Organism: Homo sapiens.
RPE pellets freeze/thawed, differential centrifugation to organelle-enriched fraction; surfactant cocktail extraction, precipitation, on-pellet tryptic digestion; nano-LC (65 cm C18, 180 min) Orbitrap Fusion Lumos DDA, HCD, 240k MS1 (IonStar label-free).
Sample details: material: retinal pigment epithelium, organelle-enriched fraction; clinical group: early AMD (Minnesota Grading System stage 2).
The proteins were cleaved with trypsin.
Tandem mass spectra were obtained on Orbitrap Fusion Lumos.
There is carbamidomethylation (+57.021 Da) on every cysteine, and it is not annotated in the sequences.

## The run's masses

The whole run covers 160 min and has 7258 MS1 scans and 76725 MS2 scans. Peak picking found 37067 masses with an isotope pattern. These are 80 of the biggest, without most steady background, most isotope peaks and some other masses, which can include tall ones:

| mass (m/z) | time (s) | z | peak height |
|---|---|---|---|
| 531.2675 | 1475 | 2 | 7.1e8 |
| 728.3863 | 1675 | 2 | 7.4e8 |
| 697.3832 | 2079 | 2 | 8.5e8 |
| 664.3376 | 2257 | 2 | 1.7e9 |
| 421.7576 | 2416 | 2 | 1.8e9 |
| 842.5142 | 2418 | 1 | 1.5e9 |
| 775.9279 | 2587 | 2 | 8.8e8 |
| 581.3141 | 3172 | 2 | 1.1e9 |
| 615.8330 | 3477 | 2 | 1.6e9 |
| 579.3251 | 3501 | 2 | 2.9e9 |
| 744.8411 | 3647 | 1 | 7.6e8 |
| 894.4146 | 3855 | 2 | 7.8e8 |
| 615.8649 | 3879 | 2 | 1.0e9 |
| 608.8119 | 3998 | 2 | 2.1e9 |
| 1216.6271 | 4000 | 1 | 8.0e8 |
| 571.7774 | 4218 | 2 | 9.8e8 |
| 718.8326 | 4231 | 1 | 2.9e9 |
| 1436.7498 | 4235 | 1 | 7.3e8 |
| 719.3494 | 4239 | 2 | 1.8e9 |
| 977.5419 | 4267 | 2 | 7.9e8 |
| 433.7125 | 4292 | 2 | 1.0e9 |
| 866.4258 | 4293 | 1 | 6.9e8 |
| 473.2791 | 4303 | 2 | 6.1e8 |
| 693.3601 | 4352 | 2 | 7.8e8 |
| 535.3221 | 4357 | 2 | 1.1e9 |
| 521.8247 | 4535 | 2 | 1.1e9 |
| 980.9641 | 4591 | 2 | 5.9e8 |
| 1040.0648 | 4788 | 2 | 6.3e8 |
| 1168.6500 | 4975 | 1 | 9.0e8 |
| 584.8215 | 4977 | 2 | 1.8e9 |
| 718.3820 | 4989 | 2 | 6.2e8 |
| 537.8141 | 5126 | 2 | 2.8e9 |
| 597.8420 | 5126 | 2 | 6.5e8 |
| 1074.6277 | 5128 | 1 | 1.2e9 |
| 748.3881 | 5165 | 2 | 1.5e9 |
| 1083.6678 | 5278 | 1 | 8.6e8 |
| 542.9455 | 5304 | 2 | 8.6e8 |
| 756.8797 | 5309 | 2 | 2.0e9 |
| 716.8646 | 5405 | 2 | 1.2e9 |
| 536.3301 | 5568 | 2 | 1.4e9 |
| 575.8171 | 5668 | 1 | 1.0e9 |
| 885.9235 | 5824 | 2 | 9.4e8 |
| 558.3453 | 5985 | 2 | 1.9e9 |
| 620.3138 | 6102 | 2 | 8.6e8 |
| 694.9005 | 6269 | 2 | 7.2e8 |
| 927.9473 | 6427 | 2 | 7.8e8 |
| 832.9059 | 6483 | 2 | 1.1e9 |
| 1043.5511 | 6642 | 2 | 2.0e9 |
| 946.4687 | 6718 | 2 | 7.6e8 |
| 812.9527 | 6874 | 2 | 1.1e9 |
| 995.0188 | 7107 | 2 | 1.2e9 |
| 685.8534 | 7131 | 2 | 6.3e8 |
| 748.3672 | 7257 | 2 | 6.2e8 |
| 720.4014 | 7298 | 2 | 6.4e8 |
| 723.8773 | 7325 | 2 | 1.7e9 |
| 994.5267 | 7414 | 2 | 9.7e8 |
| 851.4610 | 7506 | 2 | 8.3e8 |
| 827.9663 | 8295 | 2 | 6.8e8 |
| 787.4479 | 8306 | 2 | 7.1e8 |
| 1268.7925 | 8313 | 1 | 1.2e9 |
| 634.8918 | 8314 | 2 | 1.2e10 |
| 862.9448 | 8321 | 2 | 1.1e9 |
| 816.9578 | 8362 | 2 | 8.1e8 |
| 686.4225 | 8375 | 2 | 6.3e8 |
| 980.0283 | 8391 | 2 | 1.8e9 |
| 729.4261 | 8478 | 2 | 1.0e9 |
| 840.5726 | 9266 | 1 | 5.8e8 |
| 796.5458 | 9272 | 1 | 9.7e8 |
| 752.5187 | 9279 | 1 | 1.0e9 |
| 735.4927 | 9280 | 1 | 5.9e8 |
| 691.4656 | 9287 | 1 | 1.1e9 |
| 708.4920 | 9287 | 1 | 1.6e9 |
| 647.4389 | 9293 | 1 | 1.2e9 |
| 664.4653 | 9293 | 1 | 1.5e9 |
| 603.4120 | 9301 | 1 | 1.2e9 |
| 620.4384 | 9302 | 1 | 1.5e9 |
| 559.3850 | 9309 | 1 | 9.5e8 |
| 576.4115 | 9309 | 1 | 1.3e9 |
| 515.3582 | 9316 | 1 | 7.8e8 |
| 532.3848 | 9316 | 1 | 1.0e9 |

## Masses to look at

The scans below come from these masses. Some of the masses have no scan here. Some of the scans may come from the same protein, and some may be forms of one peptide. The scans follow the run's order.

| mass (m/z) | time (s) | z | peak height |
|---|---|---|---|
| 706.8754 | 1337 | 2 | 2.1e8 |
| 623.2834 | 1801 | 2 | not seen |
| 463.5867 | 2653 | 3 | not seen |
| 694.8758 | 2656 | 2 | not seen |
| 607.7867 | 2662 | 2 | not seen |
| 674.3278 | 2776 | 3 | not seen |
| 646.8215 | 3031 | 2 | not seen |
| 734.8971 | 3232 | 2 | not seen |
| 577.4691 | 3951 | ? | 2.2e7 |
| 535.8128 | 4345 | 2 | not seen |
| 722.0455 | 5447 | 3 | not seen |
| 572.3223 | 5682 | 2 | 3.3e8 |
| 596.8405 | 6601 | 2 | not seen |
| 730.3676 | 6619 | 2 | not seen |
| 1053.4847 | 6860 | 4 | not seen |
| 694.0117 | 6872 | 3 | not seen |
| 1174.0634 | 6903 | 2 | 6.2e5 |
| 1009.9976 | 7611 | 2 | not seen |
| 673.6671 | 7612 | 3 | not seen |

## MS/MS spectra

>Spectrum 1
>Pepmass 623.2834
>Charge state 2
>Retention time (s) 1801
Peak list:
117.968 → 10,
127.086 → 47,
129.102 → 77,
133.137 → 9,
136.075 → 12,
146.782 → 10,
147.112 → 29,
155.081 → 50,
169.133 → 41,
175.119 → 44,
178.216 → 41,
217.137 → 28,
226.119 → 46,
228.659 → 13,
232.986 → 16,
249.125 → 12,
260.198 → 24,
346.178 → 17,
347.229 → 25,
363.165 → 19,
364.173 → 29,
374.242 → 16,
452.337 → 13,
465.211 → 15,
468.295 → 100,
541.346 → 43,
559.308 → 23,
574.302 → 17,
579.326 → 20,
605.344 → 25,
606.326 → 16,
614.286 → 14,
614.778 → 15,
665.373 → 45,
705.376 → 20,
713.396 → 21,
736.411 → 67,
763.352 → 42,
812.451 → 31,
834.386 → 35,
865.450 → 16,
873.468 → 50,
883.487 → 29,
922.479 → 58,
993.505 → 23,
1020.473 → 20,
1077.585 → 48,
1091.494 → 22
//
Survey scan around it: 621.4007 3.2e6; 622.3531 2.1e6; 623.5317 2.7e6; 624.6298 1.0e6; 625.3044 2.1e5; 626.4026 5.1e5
Best hit: none found

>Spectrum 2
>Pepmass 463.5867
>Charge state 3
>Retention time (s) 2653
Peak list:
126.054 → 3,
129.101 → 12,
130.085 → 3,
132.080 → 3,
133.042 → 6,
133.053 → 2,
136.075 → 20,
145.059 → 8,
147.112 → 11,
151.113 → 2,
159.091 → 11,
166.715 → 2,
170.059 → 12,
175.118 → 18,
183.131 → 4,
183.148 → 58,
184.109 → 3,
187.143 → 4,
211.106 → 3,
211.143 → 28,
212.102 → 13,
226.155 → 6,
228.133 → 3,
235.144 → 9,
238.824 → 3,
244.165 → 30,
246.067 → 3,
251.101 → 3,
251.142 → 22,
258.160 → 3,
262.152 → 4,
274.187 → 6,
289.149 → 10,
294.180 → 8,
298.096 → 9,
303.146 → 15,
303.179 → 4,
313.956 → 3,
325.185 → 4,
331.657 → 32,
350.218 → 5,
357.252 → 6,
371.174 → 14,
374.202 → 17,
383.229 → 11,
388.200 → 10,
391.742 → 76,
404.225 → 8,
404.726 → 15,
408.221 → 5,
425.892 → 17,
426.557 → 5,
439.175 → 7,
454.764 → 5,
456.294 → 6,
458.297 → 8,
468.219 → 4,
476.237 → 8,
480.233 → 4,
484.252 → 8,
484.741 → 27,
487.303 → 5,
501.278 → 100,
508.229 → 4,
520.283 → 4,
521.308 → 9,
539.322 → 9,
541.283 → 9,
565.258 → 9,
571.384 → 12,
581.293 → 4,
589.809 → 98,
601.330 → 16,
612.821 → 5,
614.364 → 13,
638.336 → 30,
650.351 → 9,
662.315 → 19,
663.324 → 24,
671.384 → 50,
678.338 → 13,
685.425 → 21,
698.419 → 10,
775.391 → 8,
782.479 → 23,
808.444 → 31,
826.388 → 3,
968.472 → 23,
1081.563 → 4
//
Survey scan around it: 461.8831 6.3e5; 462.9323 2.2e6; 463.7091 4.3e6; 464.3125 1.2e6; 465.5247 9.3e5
Best hit: LPPLCHGLPTQR
Match probability: 0.99
Peak annotations: 175.118 = y1 +R, 303.179 = y2 +Q, 404.225 = y3 +T, 501.278 = y4 +P, 251.142 = y4++, 614.364 = y5 +L, 671.384 = y6 +G, 808.444 = y7 +H, 404.726 = y7++, 968.472 = y8 +C, 484.741 = y8++, 1081.563 = y9 +L, 541.283 = y9++, 589.809 = y10++ +P, 638.336 = y11++ +P, 425.892 = y11+++, 211.143 = b2 +LP, 775.391 = b7, 388.200 = b7++, 484.252 = y4-NH3, 581.293 = y10-NH3++, 183.148 = a2, 298.096 = int(CH), 371.174 = int(PLC), 565.258 = int(PLCHG), 678.338 = int(PLCHGL), 133.042 = imm(C(cam))
Likely interfering peptide: GSPNLTLPK, 2+, precursor 463.77. Ions: 145.059 = b2, 147.112 = y1, 244.165 = y2, 357.252 = y3, 458.297 = y4, 571.384 = y5, 685.425 = y6, 782.479 = y7

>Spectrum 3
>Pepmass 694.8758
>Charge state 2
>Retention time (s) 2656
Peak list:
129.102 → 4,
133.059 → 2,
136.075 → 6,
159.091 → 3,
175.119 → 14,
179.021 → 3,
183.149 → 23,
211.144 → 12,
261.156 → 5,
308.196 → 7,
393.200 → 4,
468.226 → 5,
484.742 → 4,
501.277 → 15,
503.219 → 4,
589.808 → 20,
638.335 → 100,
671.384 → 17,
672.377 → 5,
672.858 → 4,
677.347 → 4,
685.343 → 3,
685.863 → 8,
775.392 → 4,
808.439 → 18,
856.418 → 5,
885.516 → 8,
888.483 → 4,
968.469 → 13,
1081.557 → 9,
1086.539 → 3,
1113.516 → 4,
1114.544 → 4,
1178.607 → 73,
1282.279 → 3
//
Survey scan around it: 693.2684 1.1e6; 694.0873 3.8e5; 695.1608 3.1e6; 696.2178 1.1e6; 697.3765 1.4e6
Same neutral mass as scan 2, at another charge and at about the same time. The peaks in common include that scan's y4, y6, y7, y8, y8++, y9, y10++ and y11++.
Best hit: LPPLCHGLPTQR
Match probability: 0.99
Peak annotations: 175.119 = y1 +R, 501.277 = y4 +PTQ, 671.384 = y6 +GL, 808.439 = y7 +H, 968.469 = y8 +C, 484.742 = y8++, 1081.557 = y9 +L, 1178.607 = y10 +P, 589.808 = y10++, 638.335 = y11++ +P, 211.144 = b2 +LP, 308.196 = b3 +P, 775.392 = b7, 888.483 = b8 +L, 183.149 = a2, 685.863 = precursor-H2O++, 468.226 = int(PPLC)

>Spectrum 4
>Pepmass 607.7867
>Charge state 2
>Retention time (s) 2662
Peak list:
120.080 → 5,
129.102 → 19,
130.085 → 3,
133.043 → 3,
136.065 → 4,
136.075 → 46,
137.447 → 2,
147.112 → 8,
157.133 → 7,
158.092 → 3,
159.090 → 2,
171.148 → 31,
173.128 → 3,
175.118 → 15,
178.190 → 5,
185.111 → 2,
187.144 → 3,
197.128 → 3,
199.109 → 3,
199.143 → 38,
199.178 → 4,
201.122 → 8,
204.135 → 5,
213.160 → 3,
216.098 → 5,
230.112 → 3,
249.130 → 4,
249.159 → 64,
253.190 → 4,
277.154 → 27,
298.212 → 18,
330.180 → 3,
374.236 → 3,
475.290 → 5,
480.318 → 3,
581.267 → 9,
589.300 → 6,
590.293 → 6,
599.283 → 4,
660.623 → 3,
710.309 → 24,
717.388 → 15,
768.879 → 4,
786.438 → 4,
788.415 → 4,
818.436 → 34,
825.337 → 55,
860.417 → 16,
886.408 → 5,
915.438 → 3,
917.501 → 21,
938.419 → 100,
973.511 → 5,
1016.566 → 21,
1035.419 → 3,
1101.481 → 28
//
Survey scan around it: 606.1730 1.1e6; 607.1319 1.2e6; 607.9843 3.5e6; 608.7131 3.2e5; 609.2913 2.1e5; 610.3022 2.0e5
Best hit: IYLDENYER
Match probability: 0.99
Peak annotations: 175.118 = y1 +R, 581.267 = y4 +NYE, 710.309 = y5 +E, 825.337 = y6 +D, 938.419 = y7 +L, 1101.481 = y8 +Y, 277.154 = b2 +IY, 158.092 = y1-NH3, 249.159 = a2, 136.075 = imm(Y)
Likely interfering peptide: VVVVTGANTGIGK, 2+, precursor 607.86. Ions: 147.112 = y1, 199.143 = b2, 204.135 = y2, 298.212 = b3, 374.236 = y4, 475.290 = y5, 717.388 = y8, 818.436 = y9, 917.501 = y10, 1016.566 = y11

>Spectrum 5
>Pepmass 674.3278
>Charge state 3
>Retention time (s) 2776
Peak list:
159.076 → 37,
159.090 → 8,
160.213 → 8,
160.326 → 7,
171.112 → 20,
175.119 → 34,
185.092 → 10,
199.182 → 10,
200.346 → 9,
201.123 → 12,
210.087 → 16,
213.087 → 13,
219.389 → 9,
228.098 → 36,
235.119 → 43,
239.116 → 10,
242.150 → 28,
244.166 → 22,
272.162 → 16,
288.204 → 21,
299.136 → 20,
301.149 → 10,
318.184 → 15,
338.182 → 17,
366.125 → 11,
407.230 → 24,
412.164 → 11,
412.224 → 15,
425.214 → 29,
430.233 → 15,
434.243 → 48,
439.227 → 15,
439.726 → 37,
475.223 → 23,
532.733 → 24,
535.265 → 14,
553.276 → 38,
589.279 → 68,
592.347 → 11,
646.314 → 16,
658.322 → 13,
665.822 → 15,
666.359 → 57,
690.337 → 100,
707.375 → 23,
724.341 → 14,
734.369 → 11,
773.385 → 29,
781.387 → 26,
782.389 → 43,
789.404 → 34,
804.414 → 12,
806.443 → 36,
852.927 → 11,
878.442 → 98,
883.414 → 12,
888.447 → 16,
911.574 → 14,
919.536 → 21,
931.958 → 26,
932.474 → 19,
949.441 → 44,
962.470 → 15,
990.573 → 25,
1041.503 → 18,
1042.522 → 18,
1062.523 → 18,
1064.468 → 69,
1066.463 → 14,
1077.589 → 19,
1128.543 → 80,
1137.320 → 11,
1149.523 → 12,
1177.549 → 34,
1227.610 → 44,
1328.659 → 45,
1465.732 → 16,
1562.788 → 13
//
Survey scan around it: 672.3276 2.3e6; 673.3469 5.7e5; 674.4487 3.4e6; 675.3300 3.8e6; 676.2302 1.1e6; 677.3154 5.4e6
Best hit: ASSAAAPHTVSYPDNLTYR
Match probability: 0.98
Peak annotations: 175.119 = y1 +R, 338.182 = y2 +Y, 439.227 = y3 +T, 666.359 = y5 +NL, 781.387 = y6 +D, 878.442 = y7 +P, 439.726 = y7++, 1041.503 = y8 +Y, 1128.543 = y9 +S, 1227.610 = y10 +V, 1328.659 = y11 +T, 1465.732 = y12 +H, 1562.788 = y13 +P, 852.927 = y15++ +AA, 888.447 = y16++ +A, 931.958 = y17++ +S, 159.076 = b2 +AS, 724.341 = y12-H2O++, 773.385 = y13-NH3++, 228.098 = b3-H2O, 299.136 = b4-H2O, 962.470 = b11-H2O, 425.214 = int(HTVS)

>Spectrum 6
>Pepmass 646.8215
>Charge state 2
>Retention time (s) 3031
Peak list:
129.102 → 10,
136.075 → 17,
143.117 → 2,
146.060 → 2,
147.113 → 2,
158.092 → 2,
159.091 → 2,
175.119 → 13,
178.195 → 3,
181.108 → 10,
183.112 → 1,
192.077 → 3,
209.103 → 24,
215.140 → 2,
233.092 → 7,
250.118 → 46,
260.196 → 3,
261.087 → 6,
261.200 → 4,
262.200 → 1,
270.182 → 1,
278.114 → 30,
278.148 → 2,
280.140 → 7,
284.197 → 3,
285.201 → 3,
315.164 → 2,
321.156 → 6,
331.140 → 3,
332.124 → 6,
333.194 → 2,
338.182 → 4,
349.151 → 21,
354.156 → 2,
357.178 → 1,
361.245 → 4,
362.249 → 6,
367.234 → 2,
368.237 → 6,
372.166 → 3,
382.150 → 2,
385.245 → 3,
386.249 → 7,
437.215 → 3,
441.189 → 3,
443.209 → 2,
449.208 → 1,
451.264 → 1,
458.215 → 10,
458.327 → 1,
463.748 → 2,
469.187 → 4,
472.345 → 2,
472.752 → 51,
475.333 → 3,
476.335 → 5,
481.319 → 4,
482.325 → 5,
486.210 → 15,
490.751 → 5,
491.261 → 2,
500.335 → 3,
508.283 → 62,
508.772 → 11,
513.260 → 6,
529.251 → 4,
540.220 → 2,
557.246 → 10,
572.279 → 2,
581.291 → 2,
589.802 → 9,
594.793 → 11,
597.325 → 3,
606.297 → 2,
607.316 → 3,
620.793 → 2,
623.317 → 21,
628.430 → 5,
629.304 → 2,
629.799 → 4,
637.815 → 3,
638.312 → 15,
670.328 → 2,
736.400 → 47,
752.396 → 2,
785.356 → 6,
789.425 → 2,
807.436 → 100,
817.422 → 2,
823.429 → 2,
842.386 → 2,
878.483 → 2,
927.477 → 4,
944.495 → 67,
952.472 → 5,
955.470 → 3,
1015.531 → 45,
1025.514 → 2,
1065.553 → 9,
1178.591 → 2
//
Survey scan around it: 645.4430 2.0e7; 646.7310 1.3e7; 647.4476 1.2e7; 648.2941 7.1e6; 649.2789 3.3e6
Best hit: NYAHALDGLYR
Match probability: 0.99
Peak annotations: 175.119 = y1 +R, 338.182 = y2 +Y, 451.264 = y3 +L, 508.283 = y4 +G, 623.317 = y5 +D, 736.400 = y6 +L, 807.436 = y7 +A, 944.495 = y8 +H, 472.752 = y8++, 1015.531 = y9 +A, 1178.591 = y10 +Y, 589.802 = y10++, 278.114 = b2 +NY, 349.151 = b3 +A, 486.210 = b4 +H, 557.246 = b5 +A, 670.328 = b6 +L, 785.356 = b7 +D, 842.386 = b8 +G, 955.470 = b9 +L, 158.092 = y1-NH3, 491.261 = y4-NH3, 789.425 = y7-H2O, 927.477 = y8-NH3, 463.748 = y8-H2O++, 581.291 = y10-NH3++, 261.087 = b2-NH3, 331.140 = b3-H2O, 332.124 = b3-NH3, 469.187 = b4-NH3, 540.220 = b5-NH3, 250.118 = a2, 321.156 = a3, 458.215 = a4, 529.251 = a5, 637.815 = precursor-H2O++, 638.312 = precursor-NH3++, 181.108 = int(AH-CO), 209.103 = int(AH), 280.140 = int(AHA), 357.178 = int(ALDG), 372.166 = int(YAH), 437.215 = int(HALD), 136.075 = imm(Y)

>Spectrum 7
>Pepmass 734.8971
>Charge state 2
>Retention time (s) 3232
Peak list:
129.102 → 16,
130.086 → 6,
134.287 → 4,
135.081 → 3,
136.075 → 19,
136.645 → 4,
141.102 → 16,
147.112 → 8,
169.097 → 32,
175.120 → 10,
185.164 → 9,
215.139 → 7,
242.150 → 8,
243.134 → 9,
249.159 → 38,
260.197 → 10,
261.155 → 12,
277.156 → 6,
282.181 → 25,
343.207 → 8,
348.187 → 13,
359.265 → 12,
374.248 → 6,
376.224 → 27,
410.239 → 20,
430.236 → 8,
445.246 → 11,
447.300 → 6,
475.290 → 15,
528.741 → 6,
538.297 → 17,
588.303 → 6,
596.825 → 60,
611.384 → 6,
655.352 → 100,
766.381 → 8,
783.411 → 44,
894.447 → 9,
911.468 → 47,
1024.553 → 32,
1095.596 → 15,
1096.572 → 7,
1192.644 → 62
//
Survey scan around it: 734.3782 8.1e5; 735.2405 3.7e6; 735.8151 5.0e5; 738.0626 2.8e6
Best hit: YLPALQQPQSPAR
Match probability: 0.99
Peak annotations: 175.120 = y1 +R, 343.207 = y3 +PA, 430.236 = y4 +S, 655.352 = y6 +PQ, 783.411 = y7 +Q, 911.468 = y8 +Q, 1024.553 = y9 +L, 1095.596 = y10 +A, 1192.644 = y11 +P, 596.825 = y11++, 277.156 = b2 +YL, 445.246 = b4 +PA, 766.381 = y7-NH3, 894.447 = y8-NH3, 588.303 = y11-NH3++, 249.159 = a2, 141.102 = int(PA-CO), 169.097 = int(PA), 242.150 = int(LQ), 282.181 = int(LPA), 410.239 = int(PALQ), 538.297 = int(PALQQ), 136.075 = imm(Y)

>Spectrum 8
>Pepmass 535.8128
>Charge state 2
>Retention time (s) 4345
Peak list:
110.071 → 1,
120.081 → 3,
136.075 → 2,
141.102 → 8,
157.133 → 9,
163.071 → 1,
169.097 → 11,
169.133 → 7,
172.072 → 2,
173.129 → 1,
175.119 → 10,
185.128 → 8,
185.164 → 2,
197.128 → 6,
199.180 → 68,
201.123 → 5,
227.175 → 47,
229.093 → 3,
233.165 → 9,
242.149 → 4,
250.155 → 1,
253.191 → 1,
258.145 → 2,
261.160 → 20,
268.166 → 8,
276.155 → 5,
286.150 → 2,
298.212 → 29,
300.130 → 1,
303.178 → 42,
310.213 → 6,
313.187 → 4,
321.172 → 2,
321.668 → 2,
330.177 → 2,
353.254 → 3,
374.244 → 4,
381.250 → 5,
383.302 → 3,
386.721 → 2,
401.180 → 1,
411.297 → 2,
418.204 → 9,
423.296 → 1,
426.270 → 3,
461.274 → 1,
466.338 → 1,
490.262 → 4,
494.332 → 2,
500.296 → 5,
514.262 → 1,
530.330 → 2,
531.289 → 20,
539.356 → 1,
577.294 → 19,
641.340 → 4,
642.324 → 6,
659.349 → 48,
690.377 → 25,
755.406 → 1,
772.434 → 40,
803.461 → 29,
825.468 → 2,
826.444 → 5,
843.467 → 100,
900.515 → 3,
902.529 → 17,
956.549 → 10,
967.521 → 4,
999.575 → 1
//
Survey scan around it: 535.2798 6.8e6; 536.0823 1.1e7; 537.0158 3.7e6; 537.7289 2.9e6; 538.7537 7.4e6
Best hit: APVLLSSLDR
Match probability: 0.99
Peak annotations: 175.119 = y1 +R, 490.262 = y4 +SLD, 577.294 = y5 +S, 690.377 = y6 +L, 803.461 = y7 +L, 902.529 = y8 +V, 999.575 = y9 +P, 500.296 = y9++, 169.097 = b2 +AP, 268.166 = b3 +V, 381.250 = b4 +L, 494.332 = b5 +L, 250.155 = b3-H2O, 141.102 = a2, 353.254 = a4, 466.338 = a5, 310.213 = int(PVL), 423.296 = int(PVLL)
Likely interfering peptide: LLALQLDQR, 2+, precursor 535.32. Ions: 227.175 = b2, 298.212 = b3, 303.178 = y2, 411.297 = b4, 418.204 = y3, 531.289 = y4, 539.356 = b5, 659.349 = y5, 772.434 = y6, 843.467 = y7, 956.549 = y8

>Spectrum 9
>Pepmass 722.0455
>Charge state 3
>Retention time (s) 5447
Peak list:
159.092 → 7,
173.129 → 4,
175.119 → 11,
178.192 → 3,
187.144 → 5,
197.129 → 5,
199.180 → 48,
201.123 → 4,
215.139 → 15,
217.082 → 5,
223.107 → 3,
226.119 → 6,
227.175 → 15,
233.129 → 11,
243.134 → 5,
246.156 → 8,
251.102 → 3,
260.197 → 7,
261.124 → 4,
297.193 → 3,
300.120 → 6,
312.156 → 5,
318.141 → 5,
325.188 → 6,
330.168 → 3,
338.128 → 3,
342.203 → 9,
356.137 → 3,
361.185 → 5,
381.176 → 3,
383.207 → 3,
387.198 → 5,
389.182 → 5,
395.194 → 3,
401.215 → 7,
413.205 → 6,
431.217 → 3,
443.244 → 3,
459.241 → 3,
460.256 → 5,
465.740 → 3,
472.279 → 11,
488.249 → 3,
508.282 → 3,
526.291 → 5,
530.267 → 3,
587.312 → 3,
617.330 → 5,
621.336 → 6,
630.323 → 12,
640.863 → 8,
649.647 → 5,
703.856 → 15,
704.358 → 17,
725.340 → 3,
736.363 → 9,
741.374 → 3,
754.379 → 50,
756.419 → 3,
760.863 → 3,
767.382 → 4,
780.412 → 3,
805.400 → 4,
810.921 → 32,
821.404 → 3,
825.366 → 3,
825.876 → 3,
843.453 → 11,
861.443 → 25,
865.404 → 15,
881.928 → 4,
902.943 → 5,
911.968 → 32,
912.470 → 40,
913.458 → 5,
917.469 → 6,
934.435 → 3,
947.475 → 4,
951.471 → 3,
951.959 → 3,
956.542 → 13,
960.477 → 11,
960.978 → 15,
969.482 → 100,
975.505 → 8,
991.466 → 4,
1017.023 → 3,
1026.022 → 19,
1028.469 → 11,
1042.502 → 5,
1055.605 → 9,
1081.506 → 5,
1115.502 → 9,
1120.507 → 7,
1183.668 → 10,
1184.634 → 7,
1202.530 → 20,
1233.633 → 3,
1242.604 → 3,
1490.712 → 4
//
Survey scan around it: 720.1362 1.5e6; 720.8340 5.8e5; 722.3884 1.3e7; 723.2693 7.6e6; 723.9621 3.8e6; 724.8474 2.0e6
Best hit: LLDTTITFSLEQSGTRPER
Match probability: 0.99
Peak annotations: 175.119 = y1 +R, 401.215 = y3 +PE, 465.740 = y8++, 530.267 = y9++ +E, 630.323 = y11++ +SL, 703.856 = y12++ +F, 754.379 = y13++ +T, 810.921 = y14++ +I, 861.443 = y15++ +T, 911.968 = y16++ +T, 969.482 = y17++ +D, 1026.022 = y18++ +L, 227.175 = b2 +LL, 342.203 = b3 +D, 383.207 = y3-H2O, 912.470 = y8-H2O, 913.458 = y8-NH3, 1042.502 = y9-NH3, 1242.604 = y11-NH3, 1490.712 = y13-NH3, 960.477 = y17-H2O++, 960.978 = y17-NH3++, 1017.023 = y18-H2O++, 526.291 = b5-H2O, 199.180 = a2, 173.129 = int(SL-CO), 187.144 = int(TI-CO), 197.129 = int(TI-H2O), 201.123 = int(SL), 215.139 = int(TI), 217.082 = int(DT), 243.134 = int(LE), 312.156 = int(LDT-H2O), 330.168 = int(LDT), 704.358 = y12++ iso1

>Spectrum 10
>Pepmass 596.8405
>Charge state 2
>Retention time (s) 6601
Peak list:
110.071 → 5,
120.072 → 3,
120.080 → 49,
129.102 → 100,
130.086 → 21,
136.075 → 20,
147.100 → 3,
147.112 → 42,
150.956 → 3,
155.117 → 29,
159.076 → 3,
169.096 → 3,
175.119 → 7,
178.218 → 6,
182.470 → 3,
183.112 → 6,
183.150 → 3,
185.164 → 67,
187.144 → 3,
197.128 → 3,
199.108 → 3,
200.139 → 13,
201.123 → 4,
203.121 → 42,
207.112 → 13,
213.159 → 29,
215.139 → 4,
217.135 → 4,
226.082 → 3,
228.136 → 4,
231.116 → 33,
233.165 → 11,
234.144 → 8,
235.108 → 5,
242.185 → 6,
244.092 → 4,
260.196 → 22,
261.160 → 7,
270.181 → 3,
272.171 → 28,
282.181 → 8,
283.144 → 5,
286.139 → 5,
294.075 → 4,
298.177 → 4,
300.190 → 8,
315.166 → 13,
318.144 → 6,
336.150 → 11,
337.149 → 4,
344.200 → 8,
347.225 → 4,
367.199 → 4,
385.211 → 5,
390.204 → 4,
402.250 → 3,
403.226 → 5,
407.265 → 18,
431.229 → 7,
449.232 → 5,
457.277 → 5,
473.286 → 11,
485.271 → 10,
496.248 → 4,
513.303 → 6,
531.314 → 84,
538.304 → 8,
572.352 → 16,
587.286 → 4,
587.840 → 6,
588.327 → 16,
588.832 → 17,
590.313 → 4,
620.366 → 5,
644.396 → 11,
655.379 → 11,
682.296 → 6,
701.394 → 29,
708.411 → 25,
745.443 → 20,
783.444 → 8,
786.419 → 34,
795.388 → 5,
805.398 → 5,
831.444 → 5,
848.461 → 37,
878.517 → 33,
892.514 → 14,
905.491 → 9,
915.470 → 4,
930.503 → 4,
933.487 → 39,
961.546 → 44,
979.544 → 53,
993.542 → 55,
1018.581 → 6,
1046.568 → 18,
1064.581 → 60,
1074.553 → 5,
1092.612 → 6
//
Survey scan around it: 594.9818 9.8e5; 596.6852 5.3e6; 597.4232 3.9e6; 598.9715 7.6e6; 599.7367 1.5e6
Best hit: KADGLLGMFLK
Match probability: 0.99
Peak annotations: 147.112 = y1 +K, 260.196 = y2 +L, 407.265 = y3 +F, 538.304 = y4 +M, 708.411 = y6 +LG, 878.517 = y8 +GL, 993.542 = y9 +D, 1064.581 = y10 +A, 200.139 = b2 +KA, 315.166 = b3 +D, 485.271 = b5 +GL, 655.379 = b7 +LG, 786.419 = b8 +M, 933.487 = b9 +F, 1046.568 = b10 +L, 129.102 = y1-H2O, 130.086 = y1-NH3, 242.185 = y2-H2O, 183.112 = b2-NH3, 915.470 = b9-H2O, 457.277 = a5, 905.491 = a9, 1018.581 = a10, 587.840 = precursor-H2O++, 588.327 = precursor-NH3++, 244.092 = int(ADG), 286.139 = int(DGL), 120.080 = imm(F), 588.832 = precursor-NH3++ iso1

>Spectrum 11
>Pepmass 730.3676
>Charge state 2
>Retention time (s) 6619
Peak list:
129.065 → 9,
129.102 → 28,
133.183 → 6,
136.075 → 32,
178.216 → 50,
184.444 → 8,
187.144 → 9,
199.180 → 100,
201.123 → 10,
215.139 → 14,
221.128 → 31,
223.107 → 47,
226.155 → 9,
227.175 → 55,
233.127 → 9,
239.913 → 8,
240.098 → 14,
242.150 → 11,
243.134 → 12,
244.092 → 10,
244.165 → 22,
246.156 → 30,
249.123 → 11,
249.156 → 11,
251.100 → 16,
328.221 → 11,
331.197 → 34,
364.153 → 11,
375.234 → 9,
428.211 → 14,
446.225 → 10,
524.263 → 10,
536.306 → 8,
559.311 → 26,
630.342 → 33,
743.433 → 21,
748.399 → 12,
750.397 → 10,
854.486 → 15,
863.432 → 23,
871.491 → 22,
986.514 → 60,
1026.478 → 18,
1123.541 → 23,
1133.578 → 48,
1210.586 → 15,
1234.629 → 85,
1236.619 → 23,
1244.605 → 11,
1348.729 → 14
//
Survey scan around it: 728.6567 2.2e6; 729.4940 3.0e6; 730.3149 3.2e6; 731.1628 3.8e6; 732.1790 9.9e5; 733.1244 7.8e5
Best hit: not identified

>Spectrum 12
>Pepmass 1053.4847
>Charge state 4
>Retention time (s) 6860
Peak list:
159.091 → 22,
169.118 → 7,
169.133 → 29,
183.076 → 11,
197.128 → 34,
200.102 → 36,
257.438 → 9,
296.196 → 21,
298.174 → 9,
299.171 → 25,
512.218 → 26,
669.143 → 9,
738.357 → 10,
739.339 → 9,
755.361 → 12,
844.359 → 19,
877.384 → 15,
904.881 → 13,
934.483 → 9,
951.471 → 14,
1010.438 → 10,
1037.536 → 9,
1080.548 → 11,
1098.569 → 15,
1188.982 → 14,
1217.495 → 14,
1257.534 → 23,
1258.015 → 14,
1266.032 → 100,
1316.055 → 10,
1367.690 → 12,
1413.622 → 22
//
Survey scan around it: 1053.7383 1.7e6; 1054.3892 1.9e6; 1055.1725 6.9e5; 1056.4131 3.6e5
Best hit: AQVLGNGDPVFWTPVVPGPMEPDGKDEEEEEEEEKAEK
Match probability: 0.90
Peak annotations: 1010.438 = y17++, 1188.982 = y20++ +PME, 1217.495 = y21++ +G, 1266.032 = y22++ +P, 844.359 = y22+++, 877.384 = y23+++ +V, 1413.622 = y25++ +PV, 200.102 = b2 +AQ, 299.171 = b3 +V, 755.361 = b8, 951.471 = b10 +PV, 1098.569 = b11 +F, 1257.534 = y22-NH3++, 183.076 = b2-NH3, 1080.548 = b11-H2O, 1367.690 = b13-H2O, 169.133 = int(PV-CO), 197.128 = int(PV), 296.196 = int(PVV), 298.174 = int(TPV), 512.218 = int(PGPME), 159.091 = imm(W)

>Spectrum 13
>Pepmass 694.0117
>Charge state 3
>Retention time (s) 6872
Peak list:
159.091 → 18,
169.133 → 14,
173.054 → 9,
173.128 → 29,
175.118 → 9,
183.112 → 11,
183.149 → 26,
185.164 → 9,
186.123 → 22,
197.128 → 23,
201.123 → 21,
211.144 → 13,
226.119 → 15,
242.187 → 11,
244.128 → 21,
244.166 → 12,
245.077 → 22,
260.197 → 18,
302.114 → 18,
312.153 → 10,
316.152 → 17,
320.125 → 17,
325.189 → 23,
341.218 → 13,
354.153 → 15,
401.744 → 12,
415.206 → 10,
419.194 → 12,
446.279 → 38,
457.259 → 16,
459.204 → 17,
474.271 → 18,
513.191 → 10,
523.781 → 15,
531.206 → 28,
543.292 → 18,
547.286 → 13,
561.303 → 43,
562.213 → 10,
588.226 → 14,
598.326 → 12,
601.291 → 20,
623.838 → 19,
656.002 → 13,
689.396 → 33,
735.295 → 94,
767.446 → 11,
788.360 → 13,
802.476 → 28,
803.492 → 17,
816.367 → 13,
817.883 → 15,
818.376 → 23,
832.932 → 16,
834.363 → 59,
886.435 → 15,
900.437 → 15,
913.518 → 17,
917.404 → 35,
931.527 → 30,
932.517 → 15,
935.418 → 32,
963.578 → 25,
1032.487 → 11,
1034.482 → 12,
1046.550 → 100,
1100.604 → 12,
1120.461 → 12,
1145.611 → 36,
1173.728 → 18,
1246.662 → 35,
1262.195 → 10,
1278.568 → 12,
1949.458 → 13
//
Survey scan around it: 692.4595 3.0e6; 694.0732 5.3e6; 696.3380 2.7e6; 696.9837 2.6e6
Best hit: TVQ(-nh3)QHAGETDPVTTMRAVR
Match probability: 0.30
Other candidates: TVQQ(-nh3)HAGETDPVTTMRAVR (confidence 0.05); anything else (confidence 0.65)
These differ only in where the modification sits.
Peak annotations, taking the likeliest candidate: 175.118 = y1 +R, 1145.611 = y10, 1246.662 = y11 +T, 623.838 = y11++, 201.123 = b2 +TV, 312.153 = b3 +Q(-nh3), 834.363 = b8, 935.418 = b9 +T, 183.112 = b2-H2O, 816.367 = b8-H2O, 917.404 = b9-H2O, 459.204 = b9-H2O++, 173.128 = a2

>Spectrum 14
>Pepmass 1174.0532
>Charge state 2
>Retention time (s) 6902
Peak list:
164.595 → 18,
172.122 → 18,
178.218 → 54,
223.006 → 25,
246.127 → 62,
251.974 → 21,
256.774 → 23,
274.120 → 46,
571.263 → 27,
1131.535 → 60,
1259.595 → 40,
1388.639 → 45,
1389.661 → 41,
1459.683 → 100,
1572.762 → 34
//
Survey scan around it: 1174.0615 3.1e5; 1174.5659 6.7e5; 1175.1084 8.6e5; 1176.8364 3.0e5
Best hit: CIVSEWIAEQGNWQEIQEK
Match probability: 0.90
Peak annotations: 1131.535 = y9, 1259.595 = y10 +Q, 1388.639 = y11 +E, 1459.683 = y12 +A, 1572.762 = y13 +I, 274.120 = b2 +CI, 246.127 = a2

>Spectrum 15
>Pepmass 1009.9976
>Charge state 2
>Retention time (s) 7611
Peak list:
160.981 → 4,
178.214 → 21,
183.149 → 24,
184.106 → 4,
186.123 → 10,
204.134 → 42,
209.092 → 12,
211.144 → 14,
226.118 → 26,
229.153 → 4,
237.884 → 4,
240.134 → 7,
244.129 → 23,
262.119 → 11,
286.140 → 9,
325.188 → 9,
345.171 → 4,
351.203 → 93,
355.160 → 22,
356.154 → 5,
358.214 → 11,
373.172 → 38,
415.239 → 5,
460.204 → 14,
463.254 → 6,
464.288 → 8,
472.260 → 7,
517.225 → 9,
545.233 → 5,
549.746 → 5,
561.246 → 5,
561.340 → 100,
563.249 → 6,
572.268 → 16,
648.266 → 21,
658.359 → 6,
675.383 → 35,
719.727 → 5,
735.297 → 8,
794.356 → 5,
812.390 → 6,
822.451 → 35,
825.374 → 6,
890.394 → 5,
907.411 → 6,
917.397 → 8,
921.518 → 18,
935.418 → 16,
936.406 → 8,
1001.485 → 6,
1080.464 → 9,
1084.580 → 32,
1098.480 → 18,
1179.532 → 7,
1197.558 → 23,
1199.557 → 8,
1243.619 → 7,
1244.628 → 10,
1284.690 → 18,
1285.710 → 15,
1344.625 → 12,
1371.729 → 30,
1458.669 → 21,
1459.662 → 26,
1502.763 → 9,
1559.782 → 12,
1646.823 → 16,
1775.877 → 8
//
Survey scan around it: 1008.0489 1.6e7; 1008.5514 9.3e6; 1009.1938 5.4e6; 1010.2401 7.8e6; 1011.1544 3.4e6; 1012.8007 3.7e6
Best hit: DKESGMSSLYVFNPIFGK
Match probability: 0.99
Peak annotations: 204.134 = y2 +GK, 351.203 = y3 +F, 464.288 = y4 +I, 561.340 = y5 +P, 675.383 = y6 +N, 822.451 = y7 +F, 921.518 = y8 +V, 1084.580 = y9 +Y, 1284.690 = y11 +SL, 1371.729 = y12 +S, 1502.763 = y13 +M, 1559.782 = y14 +G, 1646.823 = y15 +S, 1775.877 = y16 +E, 244.129 = b2 +DK, 373.172 = b3 +E, 460.204 = b4 +S, 517.225 = b5 +G, 648.266 = b6 +M, 735.297 = b7 +S, 935.418 = b9 +SL, 1098.480 = b10 +Y, 549.746 = b10++, 1197.558 = b11 +V, 1344.625 = b12 +F, 1458.669 = b13 +N, 186.123 = y2-H2O, 658.359 = y6-NH3, 226.118 = b2-H2O, 355.160 = b3-H2O, 917.397 = b9-H2O, 1080.464 = b10-H2O, 1179.532 = b11-H2O, 1001.485 = precursor-NH3++, 183.149 = int(PI-CO), 211.144 = int(PI), 262.119 = int(FN), 325.188 = int(NPI), 358.214 = int(PIF), 463.254 = int(SLYV), 1459.662 = b13 iso1

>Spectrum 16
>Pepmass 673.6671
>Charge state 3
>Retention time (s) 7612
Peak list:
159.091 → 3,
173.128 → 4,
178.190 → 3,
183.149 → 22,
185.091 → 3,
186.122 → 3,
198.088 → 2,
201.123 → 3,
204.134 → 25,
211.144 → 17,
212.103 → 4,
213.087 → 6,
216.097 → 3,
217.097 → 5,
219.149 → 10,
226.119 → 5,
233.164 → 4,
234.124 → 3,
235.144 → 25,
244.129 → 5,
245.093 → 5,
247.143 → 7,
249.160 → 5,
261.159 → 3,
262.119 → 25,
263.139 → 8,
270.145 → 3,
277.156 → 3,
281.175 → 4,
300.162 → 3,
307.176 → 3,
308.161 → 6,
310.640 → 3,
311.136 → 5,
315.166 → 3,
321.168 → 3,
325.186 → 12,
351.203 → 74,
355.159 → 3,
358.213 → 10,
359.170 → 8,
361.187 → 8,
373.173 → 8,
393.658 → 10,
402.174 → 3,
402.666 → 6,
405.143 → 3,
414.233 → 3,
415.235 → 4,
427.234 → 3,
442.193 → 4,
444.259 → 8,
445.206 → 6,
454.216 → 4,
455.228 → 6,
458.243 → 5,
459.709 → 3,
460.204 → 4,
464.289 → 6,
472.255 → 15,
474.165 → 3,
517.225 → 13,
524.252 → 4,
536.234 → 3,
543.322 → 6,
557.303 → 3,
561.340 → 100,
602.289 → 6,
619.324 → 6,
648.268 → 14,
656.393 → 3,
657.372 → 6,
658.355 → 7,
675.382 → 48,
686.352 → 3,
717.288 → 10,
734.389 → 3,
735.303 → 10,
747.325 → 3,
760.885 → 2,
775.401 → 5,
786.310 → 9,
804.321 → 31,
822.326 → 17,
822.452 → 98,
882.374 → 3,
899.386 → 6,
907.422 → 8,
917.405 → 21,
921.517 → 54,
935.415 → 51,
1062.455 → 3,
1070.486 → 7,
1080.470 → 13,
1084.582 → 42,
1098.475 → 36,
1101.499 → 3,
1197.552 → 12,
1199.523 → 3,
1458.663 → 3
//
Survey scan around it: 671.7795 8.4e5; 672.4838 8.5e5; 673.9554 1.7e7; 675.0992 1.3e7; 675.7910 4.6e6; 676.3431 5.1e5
Same neutral mass as scan 15, at another charge and at about the same time. Shared peaks include scan 15's y2, y3, y4, y5, y6, y7, y8 and y9.
Best hit: DKESGMSSLYVFNPIFGK
Match probability: 0.99
Peak annotations: 204.134 = y2 +GK, 351.203 = y3 +F, 464.289 = y4 +I, 561.340 = y5 +P, 281.175 = y5++, 675.382 = y6 +N, 822.452 = y7 +F, 921.517 = y8 +V, 1084.582 = y9 +Y, 244.129 = b2 +DK, 373.173 = b3 +E, 460.204 = b4 +S, 517.225 = b5 +G, 648.268 = b6 +M, 735.303 = b7 +S, 822.326 = b8 +S, 935.415 = b9 +L, 1098.475 = b10 +Y, 1197.552 = b11 +V, 1458.663 = b13 +FN, 186.122 = y2-H2O, 658.355 = y6-NH3, 226.119 = b2-H2O, 355.159 = b3-H2O, 442.193 = b4-H2O, 717.288 = b7-H2O, 804.321 = b8-H2O, 402.666 = b8-H2O++, 917.405 = b9-H2O, 1080.470 = b10-H2O, 907.422 = a9, 1070.486 = a10, 173.128 = int(SL-CO), 183.149 = int(PI-CO), 201.123 = int(SL), 211.144 = int(PI), 212.103 = int(NP), 219.149 = int(VF-CO), 233.164 = int(IF-CO), 234.124 = int(FN-CO), 235.144 = int(YV-CO), 247.143 = int(VF), 249.160 = int(LY-CO), 261.159 = int(IF), 262.119 = int(FN), 263.139 = int(YV), 277.156 = int(LY), 325.186 = int(NPI), 358.213 = int(PIF), 359.170 = int(FNP), 361.187 = int(VFN), 405.143 = int(ESGM), 415.235 = int(PIFG), 458.243 = int(VFNP), 472.255 = int(FNPI), 524.252 = int(YVFN)

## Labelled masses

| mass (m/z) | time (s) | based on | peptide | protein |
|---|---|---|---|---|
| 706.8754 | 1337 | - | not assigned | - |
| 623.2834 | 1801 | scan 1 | not assigned | - |
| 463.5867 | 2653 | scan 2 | LPPLCHGLPTQR | TMX2 |
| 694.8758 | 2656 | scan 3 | LPPLCHGLPTQR | TMX2 |
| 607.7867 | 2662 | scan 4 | IYLDENYER | ITM2C |
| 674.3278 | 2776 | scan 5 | ASSAAAPHTVSYPDNLTYR | DGAT1 |
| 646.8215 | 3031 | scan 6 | NYAHALDGLYR | SLC25A10 |
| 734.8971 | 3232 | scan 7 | YLPALQQPQSPAR | LARGE2 |
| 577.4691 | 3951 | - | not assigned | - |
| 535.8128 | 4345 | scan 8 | APVLLSSLDR | PTGFRN |
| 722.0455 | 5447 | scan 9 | LLDTTITFSLEQSGTRPER | EMC1 |
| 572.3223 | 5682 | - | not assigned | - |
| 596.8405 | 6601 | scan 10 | KADGLLGMFLK | EMC1 |
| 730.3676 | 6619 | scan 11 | not assigned | - |
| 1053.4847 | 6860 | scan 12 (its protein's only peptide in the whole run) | AQVLGNGDPVFWTPVVPGPMEPDGKDEEEEEEEEKAEK | NECTIN2 (rests on one peptide) |
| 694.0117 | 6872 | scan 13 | TVQ(-nh3)QHAGETDPVTTMRAVR (only a guess) | HAGH, if the peptide is right |
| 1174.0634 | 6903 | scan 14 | CIVSEWIAEQGNWQEIQEK | PTGFRN |
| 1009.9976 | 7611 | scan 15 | DKESGMSSLYVFNPIFGK | EMC1 |
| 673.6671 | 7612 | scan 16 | DKESGMSSLYVFNPIFGK | EMC1 |

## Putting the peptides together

- Scans 8 and 14: 2 peptides of Prostaglandin F2 receptor negative regulator (PTGFRN, Q9P2B2). These scans cover residues 247-265 and 742-751 of its 879 residues.
- Scans 9, 10, 15 and 16: 3 peptides of ER membrane protein complex subunit 1 (EMC1, Q8N766). These scans cover residues 386-404, 476-486 and 593-610 of its 993 residues.